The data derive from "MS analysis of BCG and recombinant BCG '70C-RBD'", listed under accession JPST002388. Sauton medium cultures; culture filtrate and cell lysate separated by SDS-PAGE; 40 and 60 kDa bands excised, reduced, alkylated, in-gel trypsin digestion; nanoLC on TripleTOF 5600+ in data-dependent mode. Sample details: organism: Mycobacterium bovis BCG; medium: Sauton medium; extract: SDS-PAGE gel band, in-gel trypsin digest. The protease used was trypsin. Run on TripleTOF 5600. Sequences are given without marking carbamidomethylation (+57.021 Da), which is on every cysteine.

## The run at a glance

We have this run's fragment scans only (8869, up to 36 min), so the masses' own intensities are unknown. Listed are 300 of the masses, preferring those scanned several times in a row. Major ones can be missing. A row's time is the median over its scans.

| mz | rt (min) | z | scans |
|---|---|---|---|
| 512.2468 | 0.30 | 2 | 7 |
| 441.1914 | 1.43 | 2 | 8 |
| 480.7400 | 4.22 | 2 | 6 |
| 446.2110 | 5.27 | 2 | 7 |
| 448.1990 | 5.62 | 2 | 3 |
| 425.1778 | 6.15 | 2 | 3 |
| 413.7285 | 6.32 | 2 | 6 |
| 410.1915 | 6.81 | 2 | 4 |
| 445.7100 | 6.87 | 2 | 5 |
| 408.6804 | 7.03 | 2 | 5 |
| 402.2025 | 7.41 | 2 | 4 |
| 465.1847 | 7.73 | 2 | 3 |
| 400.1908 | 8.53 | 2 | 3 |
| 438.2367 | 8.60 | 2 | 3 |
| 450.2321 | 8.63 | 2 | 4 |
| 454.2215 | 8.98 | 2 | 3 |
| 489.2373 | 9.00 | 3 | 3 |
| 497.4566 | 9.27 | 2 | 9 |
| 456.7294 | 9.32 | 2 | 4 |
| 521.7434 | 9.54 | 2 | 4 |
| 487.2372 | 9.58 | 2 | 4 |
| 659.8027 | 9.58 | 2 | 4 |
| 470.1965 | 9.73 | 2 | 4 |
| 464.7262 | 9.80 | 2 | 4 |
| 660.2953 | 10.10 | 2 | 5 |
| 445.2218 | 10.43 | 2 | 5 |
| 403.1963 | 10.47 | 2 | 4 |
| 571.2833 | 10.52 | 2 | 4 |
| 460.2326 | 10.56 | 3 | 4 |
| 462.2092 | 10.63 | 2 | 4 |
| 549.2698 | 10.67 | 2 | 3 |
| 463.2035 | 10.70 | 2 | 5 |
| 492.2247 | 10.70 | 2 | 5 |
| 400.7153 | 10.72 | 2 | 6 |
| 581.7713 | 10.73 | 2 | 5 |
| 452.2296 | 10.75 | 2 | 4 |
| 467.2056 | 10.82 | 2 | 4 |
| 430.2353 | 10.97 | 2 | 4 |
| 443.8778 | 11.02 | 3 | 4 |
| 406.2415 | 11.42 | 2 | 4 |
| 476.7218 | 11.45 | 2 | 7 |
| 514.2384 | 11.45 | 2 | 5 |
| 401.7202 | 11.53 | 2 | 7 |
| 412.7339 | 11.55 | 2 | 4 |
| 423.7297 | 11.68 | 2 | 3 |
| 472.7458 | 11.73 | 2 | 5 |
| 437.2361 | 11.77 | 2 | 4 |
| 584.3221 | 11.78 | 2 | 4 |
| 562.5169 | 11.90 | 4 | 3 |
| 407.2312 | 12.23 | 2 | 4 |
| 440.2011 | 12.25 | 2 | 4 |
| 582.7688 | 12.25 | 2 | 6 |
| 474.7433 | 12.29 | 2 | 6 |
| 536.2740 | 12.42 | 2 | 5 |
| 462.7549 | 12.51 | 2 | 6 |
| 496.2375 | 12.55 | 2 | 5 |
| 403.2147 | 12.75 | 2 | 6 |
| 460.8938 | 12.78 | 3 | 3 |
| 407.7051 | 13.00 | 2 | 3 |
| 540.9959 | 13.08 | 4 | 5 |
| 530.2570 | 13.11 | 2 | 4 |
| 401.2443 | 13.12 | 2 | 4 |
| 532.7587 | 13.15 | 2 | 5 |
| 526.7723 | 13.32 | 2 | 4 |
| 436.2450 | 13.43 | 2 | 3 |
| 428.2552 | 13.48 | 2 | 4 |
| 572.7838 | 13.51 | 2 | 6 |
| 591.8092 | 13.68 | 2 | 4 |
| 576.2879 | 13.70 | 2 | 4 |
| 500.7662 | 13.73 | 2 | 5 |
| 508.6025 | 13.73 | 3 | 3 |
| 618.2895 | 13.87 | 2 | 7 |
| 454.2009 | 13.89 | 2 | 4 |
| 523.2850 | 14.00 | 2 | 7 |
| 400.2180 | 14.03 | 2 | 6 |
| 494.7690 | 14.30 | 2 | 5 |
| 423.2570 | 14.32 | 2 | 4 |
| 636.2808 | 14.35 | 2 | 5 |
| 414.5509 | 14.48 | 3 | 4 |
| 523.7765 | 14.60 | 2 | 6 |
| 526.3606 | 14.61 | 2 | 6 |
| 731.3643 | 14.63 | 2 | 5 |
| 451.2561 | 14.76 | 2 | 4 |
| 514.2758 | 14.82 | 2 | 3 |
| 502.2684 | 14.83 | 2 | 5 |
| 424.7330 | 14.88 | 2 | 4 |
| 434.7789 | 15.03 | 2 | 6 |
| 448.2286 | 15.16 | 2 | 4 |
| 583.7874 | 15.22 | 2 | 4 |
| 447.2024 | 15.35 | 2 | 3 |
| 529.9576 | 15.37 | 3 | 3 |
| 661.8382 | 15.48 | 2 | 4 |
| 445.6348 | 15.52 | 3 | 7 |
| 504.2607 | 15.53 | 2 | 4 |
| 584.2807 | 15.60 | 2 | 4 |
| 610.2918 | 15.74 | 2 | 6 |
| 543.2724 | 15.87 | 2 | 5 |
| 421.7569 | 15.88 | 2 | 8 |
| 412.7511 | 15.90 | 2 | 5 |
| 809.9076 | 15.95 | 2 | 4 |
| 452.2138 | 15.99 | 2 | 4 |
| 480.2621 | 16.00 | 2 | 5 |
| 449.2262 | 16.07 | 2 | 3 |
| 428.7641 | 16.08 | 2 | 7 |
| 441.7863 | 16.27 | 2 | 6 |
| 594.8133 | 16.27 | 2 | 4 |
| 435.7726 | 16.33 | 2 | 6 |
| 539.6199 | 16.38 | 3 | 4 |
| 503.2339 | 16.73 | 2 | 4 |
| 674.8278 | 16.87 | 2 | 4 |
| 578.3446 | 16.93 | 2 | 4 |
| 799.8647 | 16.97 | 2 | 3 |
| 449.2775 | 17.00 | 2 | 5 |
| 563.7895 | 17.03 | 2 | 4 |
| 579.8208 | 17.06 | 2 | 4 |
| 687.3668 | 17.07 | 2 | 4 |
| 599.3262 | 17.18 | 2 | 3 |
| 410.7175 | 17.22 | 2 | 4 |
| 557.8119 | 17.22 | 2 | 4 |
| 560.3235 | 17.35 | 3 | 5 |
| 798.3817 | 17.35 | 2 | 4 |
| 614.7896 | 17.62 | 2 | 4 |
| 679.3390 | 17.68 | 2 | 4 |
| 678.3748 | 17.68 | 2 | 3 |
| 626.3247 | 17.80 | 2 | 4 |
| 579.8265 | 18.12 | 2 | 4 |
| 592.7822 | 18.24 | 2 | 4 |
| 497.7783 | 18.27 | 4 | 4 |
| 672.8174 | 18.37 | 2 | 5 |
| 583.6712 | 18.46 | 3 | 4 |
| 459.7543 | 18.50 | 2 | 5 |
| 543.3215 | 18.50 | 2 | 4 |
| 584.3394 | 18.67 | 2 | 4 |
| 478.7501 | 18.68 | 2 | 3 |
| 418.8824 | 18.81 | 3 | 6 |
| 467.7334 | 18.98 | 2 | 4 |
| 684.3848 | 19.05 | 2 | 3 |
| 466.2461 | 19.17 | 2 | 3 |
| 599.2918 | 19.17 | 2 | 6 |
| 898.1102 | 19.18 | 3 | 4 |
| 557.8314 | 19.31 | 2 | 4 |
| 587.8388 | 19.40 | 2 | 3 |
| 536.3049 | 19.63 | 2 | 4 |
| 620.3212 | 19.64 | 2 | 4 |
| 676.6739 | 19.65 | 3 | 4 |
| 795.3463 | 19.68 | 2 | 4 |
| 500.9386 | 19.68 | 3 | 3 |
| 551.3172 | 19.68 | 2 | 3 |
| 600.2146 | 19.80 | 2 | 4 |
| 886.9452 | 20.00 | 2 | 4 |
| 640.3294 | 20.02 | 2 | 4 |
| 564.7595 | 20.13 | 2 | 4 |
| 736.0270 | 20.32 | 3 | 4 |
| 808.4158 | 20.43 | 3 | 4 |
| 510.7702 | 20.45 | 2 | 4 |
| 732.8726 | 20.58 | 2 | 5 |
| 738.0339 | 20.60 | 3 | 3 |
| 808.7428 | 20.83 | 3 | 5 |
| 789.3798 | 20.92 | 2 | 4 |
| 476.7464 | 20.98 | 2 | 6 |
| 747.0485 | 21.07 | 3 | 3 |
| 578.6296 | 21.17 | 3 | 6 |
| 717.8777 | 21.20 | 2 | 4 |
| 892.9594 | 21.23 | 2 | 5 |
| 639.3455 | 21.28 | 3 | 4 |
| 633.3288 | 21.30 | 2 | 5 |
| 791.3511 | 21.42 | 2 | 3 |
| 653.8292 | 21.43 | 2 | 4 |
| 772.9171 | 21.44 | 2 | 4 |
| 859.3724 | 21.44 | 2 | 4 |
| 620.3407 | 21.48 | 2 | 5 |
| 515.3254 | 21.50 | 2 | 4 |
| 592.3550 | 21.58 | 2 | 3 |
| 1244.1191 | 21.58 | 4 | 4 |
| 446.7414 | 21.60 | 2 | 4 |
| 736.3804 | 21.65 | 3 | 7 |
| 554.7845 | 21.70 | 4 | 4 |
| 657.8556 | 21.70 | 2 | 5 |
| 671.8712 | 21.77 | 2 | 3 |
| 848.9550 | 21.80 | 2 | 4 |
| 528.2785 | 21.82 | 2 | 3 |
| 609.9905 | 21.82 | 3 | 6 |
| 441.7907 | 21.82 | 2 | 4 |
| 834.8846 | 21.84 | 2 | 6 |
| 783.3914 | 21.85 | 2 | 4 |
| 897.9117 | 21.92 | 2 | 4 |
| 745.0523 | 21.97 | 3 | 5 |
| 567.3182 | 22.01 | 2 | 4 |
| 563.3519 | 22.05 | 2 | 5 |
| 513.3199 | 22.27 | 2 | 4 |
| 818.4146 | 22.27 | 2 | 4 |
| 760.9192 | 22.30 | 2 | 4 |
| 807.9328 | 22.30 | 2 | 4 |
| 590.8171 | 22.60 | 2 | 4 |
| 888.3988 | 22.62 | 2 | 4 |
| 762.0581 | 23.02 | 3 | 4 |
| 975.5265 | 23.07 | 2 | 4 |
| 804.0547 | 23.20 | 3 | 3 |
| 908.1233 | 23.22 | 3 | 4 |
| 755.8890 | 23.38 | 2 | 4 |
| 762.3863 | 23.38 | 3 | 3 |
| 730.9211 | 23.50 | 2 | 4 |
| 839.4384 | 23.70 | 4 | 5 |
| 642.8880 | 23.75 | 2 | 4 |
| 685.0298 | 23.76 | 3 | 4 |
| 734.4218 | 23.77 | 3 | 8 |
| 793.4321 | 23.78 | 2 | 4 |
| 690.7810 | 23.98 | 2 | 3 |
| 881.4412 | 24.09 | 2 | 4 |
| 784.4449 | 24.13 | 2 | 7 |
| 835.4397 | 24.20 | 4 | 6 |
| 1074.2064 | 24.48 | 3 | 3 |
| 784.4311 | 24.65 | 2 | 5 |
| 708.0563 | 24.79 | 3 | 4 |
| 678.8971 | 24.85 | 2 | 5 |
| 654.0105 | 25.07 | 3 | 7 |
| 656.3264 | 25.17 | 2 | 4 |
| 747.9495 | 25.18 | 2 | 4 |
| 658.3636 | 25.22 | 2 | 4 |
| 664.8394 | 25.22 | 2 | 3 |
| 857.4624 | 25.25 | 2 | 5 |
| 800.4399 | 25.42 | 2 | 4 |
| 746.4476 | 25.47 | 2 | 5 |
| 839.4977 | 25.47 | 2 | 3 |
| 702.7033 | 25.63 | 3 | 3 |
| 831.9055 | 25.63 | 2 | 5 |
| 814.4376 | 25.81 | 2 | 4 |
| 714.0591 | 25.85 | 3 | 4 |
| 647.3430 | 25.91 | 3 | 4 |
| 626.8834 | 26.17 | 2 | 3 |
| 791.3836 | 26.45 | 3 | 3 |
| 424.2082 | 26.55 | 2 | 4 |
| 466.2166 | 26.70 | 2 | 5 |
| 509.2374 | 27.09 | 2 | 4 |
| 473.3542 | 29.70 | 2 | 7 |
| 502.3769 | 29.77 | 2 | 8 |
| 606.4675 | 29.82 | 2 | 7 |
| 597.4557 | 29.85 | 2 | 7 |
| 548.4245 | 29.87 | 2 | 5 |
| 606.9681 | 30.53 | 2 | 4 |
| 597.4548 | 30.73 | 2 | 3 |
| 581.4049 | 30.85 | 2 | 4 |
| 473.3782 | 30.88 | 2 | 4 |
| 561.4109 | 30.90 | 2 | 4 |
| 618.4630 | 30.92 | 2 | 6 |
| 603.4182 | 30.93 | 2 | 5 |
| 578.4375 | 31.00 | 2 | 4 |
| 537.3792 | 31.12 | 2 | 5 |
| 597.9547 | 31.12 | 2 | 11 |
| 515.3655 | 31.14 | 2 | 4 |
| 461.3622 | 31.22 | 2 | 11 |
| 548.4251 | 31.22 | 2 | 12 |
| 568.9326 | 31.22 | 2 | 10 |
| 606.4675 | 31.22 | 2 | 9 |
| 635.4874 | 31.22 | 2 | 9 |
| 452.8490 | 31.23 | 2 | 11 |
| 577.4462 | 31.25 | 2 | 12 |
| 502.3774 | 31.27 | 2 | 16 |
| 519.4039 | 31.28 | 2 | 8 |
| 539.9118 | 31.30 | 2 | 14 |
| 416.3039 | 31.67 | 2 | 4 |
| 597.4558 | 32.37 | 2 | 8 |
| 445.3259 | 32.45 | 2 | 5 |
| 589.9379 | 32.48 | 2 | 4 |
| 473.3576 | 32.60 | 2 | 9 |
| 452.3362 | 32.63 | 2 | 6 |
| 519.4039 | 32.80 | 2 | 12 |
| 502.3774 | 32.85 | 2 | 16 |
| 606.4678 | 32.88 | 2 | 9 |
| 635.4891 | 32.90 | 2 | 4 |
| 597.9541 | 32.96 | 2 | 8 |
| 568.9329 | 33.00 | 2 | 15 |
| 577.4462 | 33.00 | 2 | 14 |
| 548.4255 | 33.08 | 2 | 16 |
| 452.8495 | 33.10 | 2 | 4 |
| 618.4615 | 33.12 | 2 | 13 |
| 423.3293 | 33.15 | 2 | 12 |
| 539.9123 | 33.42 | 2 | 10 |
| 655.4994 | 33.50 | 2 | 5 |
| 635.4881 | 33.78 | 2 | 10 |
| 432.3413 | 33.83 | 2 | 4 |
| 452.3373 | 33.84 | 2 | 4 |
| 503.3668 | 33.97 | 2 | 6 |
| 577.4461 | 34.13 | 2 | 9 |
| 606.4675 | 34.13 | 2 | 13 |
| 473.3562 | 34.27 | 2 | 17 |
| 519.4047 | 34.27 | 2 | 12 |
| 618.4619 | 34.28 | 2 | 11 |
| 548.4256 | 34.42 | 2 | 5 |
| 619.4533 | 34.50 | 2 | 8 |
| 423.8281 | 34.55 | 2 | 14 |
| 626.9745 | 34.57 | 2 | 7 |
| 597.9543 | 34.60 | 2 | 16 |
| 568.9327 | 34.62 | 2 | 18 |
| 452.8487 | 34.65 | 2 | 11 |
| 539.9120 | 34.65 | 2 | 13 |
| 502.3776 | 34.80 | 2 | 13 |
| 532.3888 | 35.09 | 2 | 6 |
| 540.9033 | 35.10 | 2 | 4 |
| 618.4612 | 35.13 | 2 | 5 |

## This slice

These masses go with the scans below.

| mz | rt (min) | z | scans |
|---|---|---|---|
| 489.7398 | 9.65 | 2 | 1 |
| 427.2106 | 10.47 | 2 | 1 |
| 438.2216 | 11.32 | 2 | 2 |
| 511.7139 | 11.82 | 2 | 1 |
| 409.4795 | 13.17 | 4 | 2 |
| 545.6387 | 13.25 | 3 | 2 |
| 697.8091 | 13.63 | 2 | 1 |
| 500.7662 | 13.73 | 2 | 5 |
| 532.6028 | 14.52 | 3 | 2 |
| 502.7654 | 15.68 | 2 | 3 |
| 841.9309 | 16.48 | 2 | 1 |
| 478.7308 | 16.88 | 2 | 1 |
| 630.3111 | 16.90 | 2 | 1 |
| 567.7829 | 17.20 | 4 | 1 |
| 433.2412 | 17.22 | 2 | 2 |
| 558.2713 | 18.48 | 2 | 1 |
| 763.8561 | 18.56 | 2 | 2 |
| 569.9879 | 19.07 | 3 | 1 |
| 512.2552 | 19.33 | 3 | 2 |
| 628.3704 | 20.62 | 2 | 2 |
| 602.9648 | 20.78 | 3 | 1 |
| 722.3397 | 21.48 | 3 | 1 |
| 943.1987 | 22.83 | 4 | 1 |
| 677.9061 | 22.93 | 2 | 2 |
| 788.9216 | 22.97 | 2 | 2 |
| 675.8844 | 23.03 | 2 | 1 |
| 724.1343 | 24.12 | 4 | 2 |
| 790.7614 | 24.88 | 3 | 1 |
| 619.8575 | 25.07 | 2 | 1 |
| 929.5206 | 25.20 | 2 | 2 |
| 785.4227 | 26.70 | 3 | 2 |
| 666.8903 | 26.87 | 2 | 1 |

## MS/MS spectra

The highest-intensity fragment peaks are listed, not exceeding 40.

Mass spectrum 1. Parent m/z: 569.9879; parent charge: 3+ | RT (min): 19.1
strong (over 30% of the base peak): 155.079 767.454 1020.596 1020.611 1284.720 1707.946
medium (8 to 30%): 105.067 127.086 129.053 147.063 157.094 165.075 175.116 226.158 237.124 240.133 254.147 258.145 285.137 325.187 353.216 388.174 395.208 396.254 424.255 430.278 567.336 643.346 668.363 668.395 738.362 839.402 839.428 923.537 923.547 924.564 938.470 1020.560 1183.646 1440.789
ID: GPLGVTYPGVVTHGVVR - 99%
Assignments:
- 1707.946: p
- 1020.596: y10
- 767.454: y7
- 1284.720: y12
- 155.079: b2
- 1440.789: y14
- 430.278: y4
- 1183.646: y11
- 668.363: b14^2+
- 668.395: y6
- 567.336: y5
- 127.086: a2
- 258.145: internal-GVT
- 424.255: b5
- 325.187: b4
- 240.133: internal-GVT-18
- 923.547: y9
- 175.116: y1
- 353.216: internal-PGVV

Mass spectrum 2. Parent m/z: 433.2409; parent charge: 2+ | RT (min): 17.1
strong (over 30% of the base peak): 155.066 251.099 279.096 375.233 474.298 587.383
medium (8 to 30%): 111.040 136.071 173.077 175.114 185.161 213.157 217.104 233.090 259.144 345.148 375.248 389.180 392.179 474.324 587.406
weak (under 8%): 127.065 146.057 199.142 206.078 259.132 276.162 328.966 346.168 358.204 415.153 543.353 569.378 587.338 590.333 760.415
ID: DYLVVTR - 98%
Assignments:
- 251.099: a2
- 474.298: y4
- 587.383: y5
- 279.096: b2
- 375.233: y3
- 392.179: b3
- 175.114: y1
- 213.157: internal-LV
- 358.204: y3-17
- 276.162: y2
- 199.142: internal-VV
- 569.378: y5-18

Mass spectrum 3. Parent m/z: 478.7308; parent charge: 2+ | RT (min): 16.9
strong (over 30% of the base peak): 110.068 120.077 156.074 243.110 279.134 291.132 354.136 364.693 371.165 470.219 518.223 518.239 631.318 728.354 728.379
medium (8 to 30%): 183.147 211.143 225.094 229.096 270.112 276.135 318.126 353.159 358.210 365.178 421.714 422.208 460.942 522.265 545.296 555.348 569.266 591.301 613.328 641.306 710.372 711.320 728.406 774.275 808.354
ID: GGNPLFQSH - 99%
Assignments:
- 518.239: y4
- 728.379: y6
- 364.693: y6^2+
- 156.074: y1
- 243.110: y2
- 631.318: y5
- 371.165: y3
- 354.136: y3-17
- 470.219: p-17^2+
- 422.208: b5-17
- 229.096: b3
- 276.135: internal-FQ
- 353.159: y3-18
- 421.714: y7^2+
- 710.372: y6-18
- 569.266: b6-17

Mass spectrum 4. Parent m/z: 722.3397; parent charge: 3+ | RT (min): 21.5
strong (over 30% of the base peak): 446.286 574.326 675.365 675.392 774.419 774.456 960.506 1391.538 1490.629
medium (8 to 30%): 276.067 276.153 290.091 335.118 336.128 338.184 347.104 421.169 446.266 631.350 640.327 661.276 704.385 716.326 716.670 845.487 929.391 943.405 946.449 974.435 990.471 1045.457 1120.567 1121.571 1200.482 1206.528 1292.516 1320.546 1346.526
ID: GQTPHFDYVCDAVTQGLTR - 90%
Assignments:
- 675.365: y6
- 574.326: y5
- 960.506: y9
- 774.456: y7
- 1490.629: b13
- 1391.538: b12
- 845.487: y8
- 1045.457: b9
- 446.266: y4
- 716.326: p-18^3+
- 929.391: b8-17
- 716.670: p-17^3+
- 990.471: y17^2+
- 1320.546: b11

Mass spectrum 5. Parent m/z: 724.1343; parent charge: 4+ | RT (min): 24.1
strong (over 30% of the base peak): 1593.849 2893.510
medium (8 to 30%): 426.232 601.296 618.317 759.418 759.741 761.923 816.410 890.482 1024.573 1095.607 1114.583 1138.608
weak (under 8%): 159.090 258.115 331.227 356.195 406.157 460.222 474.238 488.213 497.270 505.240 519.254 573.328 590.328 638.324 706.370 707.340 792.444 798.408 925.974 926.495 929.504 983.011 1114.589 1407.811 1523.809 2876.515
ID: IGANYVPTLNAWADALQAHKDEAIALK - 99%
Assignments:
- 2893.510: p
- 1593.849: y15
- 618.317: b6
- 761.923: y14^2+
- 890.482: y16^2+
- 1095.607: y10
- 759.418: y7
- 601.296: b6-17
- 426.232: internal-PTLN
- 1024.573: y9
- 816.410: b8
- 1138.608: y21^2+
- 1114.589: b11
- 159.090: imm. W
- 590.328: a6
- 1407.811: y13
- 519.254: b5
- 983.011: y18^2+
- 925.974: y17^2+
- 929.504: b9
- 356.195: b4
- 497.270: internal-PTLNA
- 792.444: y22^3+
- 798.408: b8-18

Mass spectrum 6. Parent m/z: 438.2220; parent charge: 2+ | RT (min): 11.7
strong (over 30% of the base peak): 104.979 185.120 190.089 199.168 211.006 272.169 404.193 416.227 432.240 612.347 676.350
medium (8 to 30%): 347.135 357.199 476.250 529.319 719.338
ID: AQM[+15.9949]LPSGR - 90%
Assignments:
- 416.227: y4
- 612.347: y6-64
- 676.350: y6
- 347.135: b3
- 529.319: y5

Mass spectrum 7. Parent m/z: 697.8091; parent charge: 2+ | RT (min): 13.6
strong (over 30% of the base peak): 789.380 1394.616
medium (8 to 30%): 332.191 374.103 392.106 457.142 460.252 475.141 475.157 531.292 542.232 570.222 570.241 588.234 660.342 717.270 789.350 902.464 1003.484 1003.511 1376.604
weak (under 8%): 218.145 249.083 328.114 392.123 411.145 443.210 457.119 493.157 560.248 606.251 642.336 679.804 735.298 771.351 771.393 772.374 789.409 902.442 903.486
ID: EDM[+15.9949]TLEEAQNAK - 99%
Assignments:
- 1394.616: p
- 789.380: y7
- 531.292: y5
- 374.103: b3-18
- 660.342: y6
- 588.234: b5-18
- 902.464: y8
- 475.157: b4-18
- 1003.511: y9
- 460.252: y4
- 332.191: y3
- 392.106: b3
- 717.270: b6-18
- 771.351: y7-18
- 642.336: y6-18
- 735.298: b6
- 328.114: b3-64
- 493.157: b4
- 606.251: b5

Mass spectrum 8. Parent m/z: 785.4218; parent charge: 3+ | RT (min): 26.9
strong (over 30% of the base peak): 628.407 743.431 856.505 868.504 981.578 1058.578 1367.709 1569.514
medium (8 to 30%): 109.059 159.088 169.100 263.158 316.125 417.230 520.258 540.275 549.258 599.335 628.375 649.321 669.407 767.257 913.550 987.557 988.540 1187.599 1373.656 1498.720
ID: LLVTNAGAGAIWEAMLDPTLVAK - 90%
Assignments:
- 743.431: y7
- 856.505: y8
- 1058.578: y10
- 1367.709: b14
- 628.407: y6
- 868.504: b10
- 981.578: b11
- 987.557: y9

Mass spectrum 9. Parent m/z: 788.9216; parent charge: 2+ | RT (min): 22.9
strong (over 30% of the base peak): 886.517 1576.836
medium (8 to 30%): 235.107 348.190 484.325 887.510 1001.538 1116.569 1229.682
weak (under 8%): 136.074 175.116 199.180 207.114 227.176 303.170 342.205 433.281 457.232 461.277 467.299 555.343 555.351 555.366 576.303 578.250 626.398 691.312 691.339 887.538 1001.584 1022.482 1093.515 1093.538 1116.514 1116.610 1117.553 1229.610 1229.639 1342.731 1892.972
ID: YALIDDPYAAPLVR - 99%
Assignments:
- 1576.836: p
- 886.517: y8
- 1116.569: y10
- 235.107: b2
- 484.325: y4
- 348.190: b3
- 1001.538: y9
- 1229.639: y11
- 1342.731: y12
- 691.339: b6
- 555.366: y5
- 461.277: b4
- 433.281: a4
- 1093.515: b10
- 626.398: y6
- 207.114: a2
- 576.303: b5
- 457.232: internal-LIDD
- 342.205: internal-LID
- 467.299: y4-17
- 175.116: y1
- 1022.482: b9
- 136.074: imm. Y
- 227.176: internal-LI
- 199.180: internal-LI-28

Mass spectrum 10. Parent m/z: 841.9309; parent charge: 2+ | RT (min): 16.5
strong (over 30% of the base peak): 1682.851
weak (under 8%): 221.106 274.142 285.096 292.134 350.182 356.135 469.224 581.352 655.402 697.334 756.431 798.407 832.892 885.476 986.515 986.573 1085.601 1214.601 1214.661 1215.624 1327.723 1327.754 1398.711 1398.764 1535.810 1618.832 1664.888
ID: M[+15.9949]HAIEVTETGGPGVLR - 99%
Assignments:
- 1682.851: p
- 1398.764: y14
- 1327.723: y13
- 356.135: b3
- 285.096: b2
- 469.224: b4
- 1214.661: y12
- 1085.601: y11
- 885.476: y9
- 697.334: b6
- 986.515: y10
- 655.402: y7
- 756.431: y8
- 1535.810: y15

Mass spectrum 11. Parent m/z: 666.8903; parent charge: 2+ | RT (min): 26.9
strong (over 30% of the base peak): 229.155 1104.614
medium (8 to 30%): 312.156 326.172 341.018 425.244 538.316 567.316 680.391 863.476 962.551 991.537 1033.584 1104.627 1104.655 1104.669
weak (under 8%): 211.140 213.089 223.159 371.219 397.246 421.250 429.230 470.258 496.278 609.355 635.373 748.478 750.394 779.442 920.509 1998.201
ID: IPDVLPLDVAAPL - 99%
Assignments:
- 229.155: y2
- 1104.627: b11
- 538.316: b5
- 425.244: b4
- 312.156: internal-PDV
- 567.316: y6-18
- 326.172: b3
- 680.391: y7-18
- 863.476: b8
- 962.551: b9
- 1033.584: b10
- 496.278: internal-PLDVA
- 211.140: b2
- 635.373: b6
- 397.246: a4

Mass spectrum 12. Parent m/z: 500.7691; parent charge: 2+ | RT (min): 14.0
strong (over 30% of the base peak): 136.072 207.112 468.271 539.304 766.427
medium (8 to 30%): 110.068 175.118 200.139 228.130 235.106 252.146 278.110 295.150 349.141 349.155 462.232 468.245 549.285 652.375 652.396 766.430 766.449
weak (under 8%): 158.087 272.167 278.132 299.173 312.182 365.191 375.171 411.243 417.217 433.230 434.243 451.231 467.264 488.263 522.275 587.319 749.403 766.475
ID: AYNIAGVHR - 99%
Assignments:
- 539.304: y5
- 468.271: y4
- 207.112: a2
- 652.396: y6
- 175.118: y1
- 349.155: b3
- 235.106: b2
- 766.430: y7
- 462.232: b4
- 295.150: y2-17
- 365.191: internal-AGVH
- 749.403: y7-17
- 312.182: y2
- 522.275: y5-17
- 299.173: internal-NIA
- 411.243: y3

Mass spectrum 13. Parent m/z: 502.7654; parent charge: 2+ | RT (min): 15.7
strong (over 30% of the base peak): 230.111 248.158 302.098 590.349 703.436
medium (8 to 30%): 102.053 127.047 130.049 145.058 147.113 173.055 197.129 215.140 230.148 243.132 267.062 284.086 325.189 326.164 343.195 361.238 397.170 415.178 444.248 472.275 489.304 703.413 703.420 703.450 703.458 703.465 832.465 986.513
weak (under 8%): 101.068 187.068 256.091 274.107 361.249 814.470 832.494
ID: DGELTQITK - 99%
Assignments:
- 590.349: y5
- 703.436: y6
- 302.098: b3
- 230.111: internal-TQ
- 248.158: y2
- 489.304: y4
- 343.195: internal-LTQ
- 147.113: y1
- 173.055: b2
- 145.058: a2
- 472.275: y4-17
- 197.129: internal-LT-18
- 284.086: b3-18
- 230.148: y2-18
- 325.189: internal-LTQ-18
- 215.140: internal-LT
- 832.465: y7
- 444.248: internal-TQIT
- 415.178: b4
- 243.132: internal-EL
- 397.170: b4-18
- 274.107: a3
- 814.470: y7-18
- 361.249: y3

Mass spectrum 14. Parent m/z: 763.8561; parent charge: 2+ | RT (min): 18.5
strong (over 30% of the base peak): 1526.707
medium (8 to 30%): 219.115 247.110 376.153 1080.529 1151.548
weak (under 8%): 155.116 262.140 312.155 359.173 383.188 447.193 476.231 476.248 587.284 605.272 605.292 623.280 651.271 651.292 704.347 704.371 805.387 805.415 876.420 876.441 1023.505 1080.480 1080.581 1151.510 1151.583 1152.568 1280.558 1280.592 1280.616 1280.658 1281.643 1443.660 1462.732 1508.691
ID: M[+15.9949]VEAGFATVEDVDK - 99%
Assignments:
- 1526.707: p
- 376.153: b3
- 219.115: a2
- 1080.529: y10
- 247.110: b2
- 1151.548: y11
- 1280.592: y12
- 876.441: y8
- 447.193: b4
- 1023.505: y9
- 605.272: y5
- 476.231: y4
- 805.387: y7
- 262.140: y2
- 651.271: b6
- 704.347: y6
- 312.155: b3-64
- 587.284: b6-64
- 383.188: b4-64
- 623.280: a6

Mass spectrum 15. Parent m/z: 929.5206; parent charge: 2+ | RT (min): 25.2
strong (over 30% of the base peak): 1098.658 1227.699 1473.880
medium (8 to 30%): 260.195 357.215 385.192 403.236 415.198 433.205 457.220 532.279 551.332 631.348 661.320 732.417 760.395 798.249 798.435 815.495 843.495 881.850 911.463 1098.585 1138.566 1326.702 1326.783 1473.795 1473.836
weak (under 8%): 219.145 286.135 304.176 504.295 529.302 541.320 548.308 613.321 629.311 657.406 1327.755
ID: VEGVFVEPASAASIAGLLK - 90%
Assignments:
- 1098.658: y12
- 1227.699: y13
- 1473.836: y15
- 631.348: b6
- 403.236: internal-GVFV
- 760.395: b7
- 260.195: y2
- 532.279: b5
- 541.320: y12-17^2+

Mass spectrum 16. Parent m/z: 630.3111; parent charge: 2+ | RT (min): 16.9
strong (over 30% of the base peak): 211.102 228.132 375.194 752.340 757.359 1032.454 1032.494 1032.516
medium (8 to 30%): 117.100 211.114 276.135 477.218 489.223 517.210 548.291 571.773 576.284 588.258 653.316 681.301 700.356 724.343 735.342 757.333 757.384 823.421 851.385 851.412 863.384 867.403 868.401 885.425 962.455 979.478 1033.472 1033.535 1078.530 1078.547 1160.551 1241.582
ID: VQFQGGGPHAVY - 99%
Assignments:
- 1032.494: y10
- 228.132: b2
- 757.359: y8
- 1078.547: b11
- 868.401: y9-17
- 885.425: y9
- 979.478: b10
- 962.455: b10-17
- 1160.551: y11

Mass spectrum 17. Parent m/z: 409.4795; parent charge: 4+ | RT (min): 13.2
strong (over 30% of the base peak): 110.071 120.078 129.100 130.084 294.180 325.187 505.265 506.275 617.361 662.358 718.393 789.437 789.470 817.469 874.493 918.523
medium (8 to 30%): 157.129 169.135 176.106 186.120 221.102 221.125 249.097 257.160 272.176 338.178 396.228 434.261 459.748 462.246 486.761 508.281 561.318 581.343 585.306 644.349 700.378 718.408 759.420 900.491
ID: AGKPVQHVTPPQTFK - 99%
Assignments:
- 918.523: b9
- 110.071: imm. H
- 120.078: b3-18^2+
- 789.470: a8
- 718.393: b7
- 294.180: y2
- 325.187: internal-PVQ
- 662.358: b13-18^2+
- 130.084: y1-17
- 817.469: b8
- 581.343: b6
- 900.491: b9-18
- 257.160: b3
- 508.281: b10^2+
- 561.318: internal-PVQHV
- 700.378: b7-18
- 462.246: internal-PVQH

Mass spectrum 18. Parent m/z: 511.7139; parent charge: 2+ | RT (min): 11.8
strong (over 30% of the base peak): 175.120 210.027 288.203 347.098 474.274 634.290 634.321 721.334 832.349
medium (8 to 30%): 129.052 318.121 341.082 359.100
ID: GDESCGELR - 99%
Assignments:
- 721.334: y6
- 474.274: y4
- 175.120: y1
- 288.203: y2
- 634.290: y5
- 832.349: y7-18

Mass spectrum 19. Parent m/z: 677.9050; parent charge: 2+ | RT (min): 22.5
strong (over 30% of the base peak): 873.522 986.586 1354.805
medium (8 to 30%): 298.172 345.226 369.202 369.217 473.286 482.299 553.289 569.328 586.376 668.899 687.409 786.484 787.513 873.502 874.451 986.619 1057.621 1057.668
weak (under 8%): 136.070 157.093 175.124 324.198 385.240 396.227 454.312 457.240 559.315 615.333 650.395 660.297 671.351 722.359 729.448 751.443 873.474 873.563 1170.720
ID: SPIALSVTLQAVR - 99%
Assignments:
- 1354.805: p
- 873.522: y8
- 986.586: y9
- 687.409: y6
- 369.217: b4
- 1057.621: y10
- 298.172: b3
- 786.484: y7
- 586.376: y5
- 473.286: y4
- 345.226: y3
- 482.299: b5
- 569.328: b6
- 668.899: p-18^2+
- 751.443: b8-18
- 1170.720: y11
- 650.395: b7-18

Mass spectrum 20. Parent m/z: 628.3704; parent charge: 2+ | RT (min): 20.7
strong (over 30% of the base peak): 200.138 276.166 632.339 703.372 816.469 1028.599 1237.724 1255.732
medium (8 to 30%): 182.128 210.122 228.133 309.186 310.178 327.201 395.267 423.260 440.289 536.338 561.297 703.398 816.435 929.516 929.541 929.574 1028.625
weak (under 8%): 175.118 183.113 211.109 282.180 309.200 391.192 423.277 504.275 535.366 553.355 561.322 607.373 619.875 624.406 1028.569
ID: QVVILAAGLDTR - 99%
Assignments:
- 1255.732: p
- 703.372: y7
- 276.166: y2
- 1028.599: y10
- 632.339: y6
- 200.138: a2
- 327.201: b3
- 929.541: y9
- 423.260: b4-17
- 228.133: b2
- 561.297: y5
- 309.186: b3-18
- 310.178: b3-17
- 210.122: b2-18
- 440.289: b4
- 536.338: b5-17
- 535.366: b5-18
- 504.275: y4
- 607.373: b6-17
- 211.109: b2-17
- 391.192: y3
- 624.406: b6
- 175.118: y1

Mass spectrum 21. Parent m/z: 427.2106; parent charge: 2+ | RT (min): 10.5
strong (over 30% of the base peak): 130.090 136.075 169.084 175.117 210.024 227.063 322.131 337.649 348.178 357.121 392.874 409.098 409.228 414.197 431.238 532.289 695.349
ID: TGYTNAAR - 85%; alternatively none of these - 15%
Assignments:
- 136.075: imm. Y
- 532.289: y5
- 695.349: y6
- 431.238: y4
- 175.117: y1
- 348.178: y6^2+

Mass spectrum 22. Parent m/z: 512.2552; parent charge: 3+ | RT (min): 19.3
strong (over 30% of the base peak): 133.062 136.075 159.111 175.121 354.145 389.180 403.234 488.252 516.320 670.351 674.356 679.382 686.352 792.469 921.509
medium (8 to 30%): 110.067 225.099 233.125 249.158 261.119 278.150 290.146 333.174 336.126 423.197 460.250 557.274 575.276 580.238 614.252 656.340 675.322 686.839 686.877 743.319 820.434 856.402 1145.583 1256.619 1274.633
ID: YPESHELYILDR - 99%
Assignments:
- 136.075: imm. Y
- 686.352: y11^2+
- 679.382: y5
- 403.234: y3
- 792.469: y6
- 921.509: y7
- 516.320: y4
- 175.121: y1
- 354.145: internal-ESH
- 233.125: a2
- 580.238: internal-PESHE
- 1274.633: y10
- 290.146: y2
- 1256.619: y10-18
- 261.119: b2
- 614.252: b5
- 1145.583: y9
- 225.099: internal-SH

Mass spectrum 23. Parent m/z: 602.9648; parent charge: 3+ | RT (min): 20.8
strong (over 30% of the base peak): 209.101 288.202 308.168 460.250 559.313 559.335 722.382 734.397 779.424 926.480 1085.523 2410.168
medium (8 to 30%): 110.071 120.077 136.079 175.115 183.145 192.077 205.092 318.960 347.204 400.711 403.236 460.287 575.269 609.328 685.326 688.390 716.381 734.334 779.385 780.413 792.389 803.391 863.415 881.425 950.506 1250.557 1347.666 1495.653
ID: AHVPLSEM[+15.9949]FGYVGDLR - 99%
Assignments:
- 288.202: y2
- 460.250: y4
- 559.313: y5
- 722.382: y6
- 1085.523: b10
- 926.480: y8
- 209.101: b2
- 734.397: b7
- 308.168: b3
- 881.425: b8
- 1347.666: b12
- 863.415: b8-18
- 716.381: b7-18
- 110.071: imm. H
- 403.236: y3

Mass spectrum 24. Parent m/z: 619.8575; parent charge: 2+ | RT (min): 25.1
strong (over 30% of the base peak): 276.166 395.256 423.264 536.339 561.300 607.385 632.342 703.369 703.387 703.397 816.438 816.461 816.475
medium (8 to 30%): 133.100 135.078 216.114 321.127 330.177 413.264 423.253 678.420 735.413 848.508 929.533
Against scan 20, the neutral mass is about 17.03 Da lighter. Recurring here: that scan's y2, y5, y6, y7 and y9. Shifted by that mass: scan 20's b4 to 423.264, b6 to 607.385.
ID: [-17.0265]-QVVILAAGLDTR - 99%
Assignments:
- 703.369: y7
- 423.264: b4
- 276.166: y2
- 632.342: y6
- 536.339: b5
- 607.385: b6
- 561.300: y5
- 816.461: y8
- 929.533: y9
- 678.420: b7
- 848.508: b9

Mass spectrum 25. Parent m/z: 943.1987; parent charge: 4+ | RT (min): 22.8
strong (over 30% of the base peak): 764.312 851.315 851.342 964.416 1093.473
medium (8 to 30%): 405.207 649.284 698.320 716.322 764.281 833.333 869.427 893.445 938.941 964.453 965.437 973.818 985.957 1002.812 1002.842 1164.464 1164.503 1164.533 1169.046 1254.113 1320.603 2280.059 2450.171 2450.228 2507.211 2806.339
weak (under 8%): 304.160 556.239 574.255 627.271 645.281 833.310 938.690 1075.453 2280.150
ID: TGESGAAAAPSITLNDEHTM[+15.9949]PVLGLGVAELSDDETER - 90%
Assignments:
- 851.342: y7
- 764.312: y6
- 964.416: y8
- 1093.473: y9
- 1164.503: y10
- 716.322: b9
- 2507.211: b26
- 2806.339: b29
- 938.941: p-17^4+
- 2280.059: b23
- 649.284: y5
- 1254.113: b26^2+
- 405.207: y3
- 698.320: b9-18
- 1320.603: y12
- 985.957: b20^2+
- 1169.046: b24^2+
- 2450.171: b25
- 833.333: y7-18
- 627.271: b8-18
- 645.281: b8
- 304.160: y2
- 1075.453: y9-18
- 574.255: b7
- 556.239: b7-18
- 938.690: p-18^4+

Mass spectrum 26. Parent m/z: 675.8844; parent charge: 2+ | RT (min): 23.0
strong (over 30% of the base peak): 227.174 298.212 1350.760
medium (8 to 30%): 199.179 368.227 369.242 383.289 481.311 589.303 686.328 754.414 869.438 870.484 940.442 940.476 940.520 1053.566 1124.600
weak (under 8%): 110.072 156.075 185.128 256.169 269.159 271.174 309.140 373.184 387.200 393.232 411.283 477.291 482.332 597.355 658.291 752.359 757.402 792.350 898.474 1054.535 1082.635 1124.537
ID: LLALADSDAIVLH - 99%
Assignments:
- 1350.760: p
- 298.212: b3
- 227.174: b2
- 940.476: y9
- 1124.600: y11
- 199.179: a2
- 869.438: y8
- 1053.566: y10
- 754.414: y7
- 368.227: y3
- 481.311: y4
- 269.159: y2
- 482.332: b5
- 185.128: internal-LA
- 597.355: b6
- 110.072: imm. H
- 156.075: y1

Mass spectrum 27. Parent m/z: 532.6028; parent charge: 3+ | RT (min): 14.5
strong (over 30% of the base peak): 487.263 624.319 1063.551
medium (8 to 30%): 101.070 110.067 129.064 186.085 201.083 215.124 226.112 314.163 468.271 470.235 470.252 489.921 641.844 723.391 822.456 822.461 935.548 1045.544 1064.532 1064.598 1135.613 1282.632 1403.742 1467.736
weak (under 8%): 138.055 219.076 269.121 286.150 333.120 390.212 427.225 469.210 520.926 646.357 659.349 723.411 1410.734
ID: GAGGAM[+15.9949]AELVVHPQSR - 99%
Assignments:
- 487.263: y4
- 624.319: y5
- 723.391: y6
- 1135.613: y10
- 1467.736: y14
- 822.456: y7
- 935.548: y8
- 101.070: a2
- 1282.632: y11
- 129.064: b2
- 1045.544: b12-64
- 1403.742: y14-64
- 470.235: y4-17
- 641.844: y11^2+
- 1064.598: y9
- 468.271: y8^2+
- 186.085: b3
- 1410.734: y13
- 390.212: y3
- 333.120: internal-GGAM[+15.9949]

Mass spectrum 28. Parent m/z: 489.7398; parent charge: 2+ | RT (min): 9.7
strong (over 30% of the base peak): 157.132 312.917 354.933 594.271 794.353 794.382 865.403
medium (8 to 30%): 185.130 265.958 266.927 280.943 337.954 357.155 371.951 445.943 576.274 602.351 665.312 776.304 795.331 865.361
ID: LAEATDSSGK - 90%
Assignments:
- 794.353: y8
- 157.132: a2
- 865.403: y9
- 594.271: y6
- 185.130: b2
- 665.312: y7
- 576.274: y6-18

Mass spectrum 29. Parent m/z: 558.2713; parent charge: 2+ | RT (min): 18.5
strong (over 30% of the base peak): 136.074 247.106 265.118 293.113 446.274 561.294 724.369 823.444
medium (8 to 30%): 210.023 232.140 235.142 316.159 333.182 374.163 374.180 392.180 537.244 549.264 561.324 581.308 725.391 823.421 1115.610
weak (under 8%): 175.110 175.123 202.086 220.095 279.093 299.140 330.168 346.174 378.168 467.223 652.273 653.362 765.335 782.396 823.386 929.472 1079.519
ID: EYVYDLTGR - 99%
Assignments:
- 724.369: y6
- 561.294: y5
- 265.118: a2
- 446.274: y4
- 293.113: b2
- 136.074: imm. Y
- 823.421: y7
- 333.182: y3
- 392.180: b3
- 537.244: b4-18
- 549.264: p-18^2+
- 232.140: y2
- 316.159: y3-17
- 652.273: b5-18
- 378.168: internal-VYD
- 765.335: b6-18

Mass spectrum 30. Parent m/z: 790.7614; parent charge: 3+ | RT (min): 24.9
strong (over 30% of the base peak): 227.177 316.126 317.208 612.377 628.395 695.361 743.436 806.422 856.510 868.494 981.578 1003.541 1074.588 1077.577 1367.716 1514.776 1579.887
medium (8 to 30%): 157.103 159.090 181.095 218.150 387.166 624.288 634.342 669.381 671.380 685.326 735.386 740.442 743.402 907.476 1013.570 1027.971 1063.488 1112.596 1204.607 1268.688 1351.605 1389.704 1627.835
Compared with scan 8, this peptide measures about 16.02 Da heavier. Recurring here: that scan's b10, b11, b14, y6, y7 and y8. Moved by the same mass: scan 8's y10 to 1074.588.
ID: LLVTNAGAGAIWEAM[+15.9949]LDPTLVAK - 99%
Assignments:
- 1074.588: y10
- 981.578: b11
- 628.395: y6
- 743.436: y7
- 856.510: y8
- 1514.776: b15
- 695.361: y12^2+
- 1003.541: y9
- 227.177: b2
- 612.377: b6
- 868.494: b10
- 1367.716: b14
- 1389.704: y12
- 159.090: imm. W
- 218.150: y2
- 740.442: b8
- 1627.835: b16
- 387.166: internal-WEA
- 669.381: b7

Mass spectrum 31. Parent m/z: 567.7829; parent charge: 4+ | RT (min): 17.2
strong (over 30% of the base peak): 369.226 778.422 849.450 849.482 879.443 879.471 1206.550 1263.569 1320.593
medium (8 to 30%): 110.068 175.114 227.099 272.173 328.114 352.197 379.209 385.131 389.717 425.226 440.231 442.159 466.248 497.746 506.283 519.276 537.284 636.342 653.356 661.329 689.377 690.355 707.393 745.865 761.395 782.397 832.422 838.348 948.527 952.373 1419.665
ID: QLHSAVAAAVGGPDDPEFHPPR - 99%
Assignments:
- 1320.593: y12
- 369.226: y3
- 778.422: b8
- 849.450: b9
- 879.443: y7
- 1206.550: y10
- 1263.569: y11
- 537.284: b5
- 328.114: internal-PDD
- 948.527: b10
- 425.226: b9^2+
- 707.393: b7
- 1419.665: y13
- 653.356: y5
- 389.717: b8^2+
- 519.276: b5-18
- 782.397: y6
- 110.068: imm. H
- 379.209: b3
- 636.342: b6
- 440.231: y7^2+
- 272.173: y2
- 761.395: b8-17
- 745.865: y14^2+
- 690.355: b7-17
- 466.248: b4
- 506.283: y4
- 689.377: b7-18
- 832.422: b9-17
- 352.197: y3-17
- 497.746: y8^2+

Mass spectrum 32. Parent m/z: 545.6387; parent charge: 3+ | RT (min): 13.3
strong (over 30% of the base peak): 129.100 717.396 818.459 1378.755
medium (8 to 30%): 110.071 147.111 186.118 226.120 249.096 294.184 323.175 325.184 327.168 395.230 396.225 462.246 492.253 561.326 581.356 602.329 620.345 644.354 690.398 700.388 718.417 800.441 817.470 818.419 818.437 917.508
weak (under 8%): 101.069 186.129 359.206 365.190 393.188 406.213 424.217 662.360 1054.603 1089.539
ID: AGKPVQHVTPPQTFK - 99%
Assignments:
- 717.396: y6
- 1378.755: y12
- 620.345: y5
- 817.470: b8
- 917.508: y8
- 818.437: y7
- 110.071: imm. H
- 226.120: internal-PQ
- 462.246: internal-PVQH
- 327.168: internal-PQT
- 395.230: y3
- 602.329: y5-18
- 294.184: y2
- 700.388: b7-18
- 147.111: y1
- 323.175: internal-PPQ
- 800.441: b8-17
- 424.217: internal-TPPQ
- 662.360: b13-18^2+
- 101.069: a2
- 359.206: y6^2+

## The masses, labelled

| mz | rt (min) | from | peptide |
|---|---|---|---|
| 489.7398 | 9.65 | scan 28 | LAEATDSSGK |
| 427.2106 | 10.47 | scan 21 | TGYTNAAR |
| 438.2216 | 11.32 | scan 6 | AQM[+15.9949]LPSGR |
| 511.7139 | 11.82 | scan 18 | GDESCGELR |
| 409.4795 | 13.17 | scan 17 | AGKPVQHVTPPQTFK |
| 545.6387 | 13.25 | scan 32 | AGKPVQHVTPPQTFK |
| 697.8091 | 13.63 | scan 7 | EDM[+15.9949]TLEEAQNAK |
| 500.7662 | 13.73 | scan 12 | AYNIAGVHR |
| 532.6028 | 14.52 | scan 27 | GAGGAM[+15.9949]AELVVHPQSR |
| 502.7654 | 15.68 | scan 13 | DGELTQITK |
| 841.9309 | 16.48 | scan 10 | M[+15.9949]HAIEVTETGGPGVLR |
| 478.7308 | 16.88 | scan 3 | GGNPLFQSH |
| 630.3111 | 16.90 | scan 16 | VQFQGGGPHAVY |
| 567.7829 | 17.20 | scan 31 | QLHSAVAAAVGGPDDPEFHPPR |
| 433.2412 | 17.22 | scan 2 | DYLVVTR |
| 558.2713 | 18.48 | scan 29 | EYVYDLTGR |
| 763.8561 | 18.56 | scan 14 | M[+15.9949]VEAGFATVEDVDK |
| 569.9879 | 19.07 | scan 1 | GPLGVTYPGVVTHGVVR |
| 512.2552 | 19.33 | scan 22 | YPESHELYILDR |
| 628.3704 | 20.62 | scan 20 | QVVILAAGLDTR |
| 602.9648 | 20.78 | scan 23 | AHVPLSEM[+15.9949]FGYVGDLR |
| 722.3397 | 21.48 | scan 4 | GQTPHFDYVCDAVTQGLTR |
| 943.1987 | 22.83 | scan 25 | TGESGAAAAPSITLNDEHTM[+15.9949]PVLGLGVAELSDDETER |
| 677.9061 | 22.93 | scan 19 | SPIALSVTLQAVR |
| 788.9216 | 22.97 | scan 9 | YALIDDPYAAPLVR |
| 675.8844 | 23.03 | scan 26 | LLALADSDAIVLH |
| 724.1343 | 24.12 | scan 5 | IGANYVPTLNAWADALQAHKDEAIALK |
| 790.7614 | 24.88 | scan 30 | LLVTNAGAGAIWEAM[+15.9949]LDPTLVAK |
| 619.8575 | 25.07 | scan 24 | [-17.0265]-QVVILAAGLDTR |
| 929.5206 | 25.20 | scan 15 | VEGVFVEPASAASIAGLLK |
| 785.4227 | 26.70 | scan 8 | LLVTNAGAGAIWEAMLDPTLVAK |
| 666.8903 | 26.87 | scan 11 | IPDVLPLDVAAPL |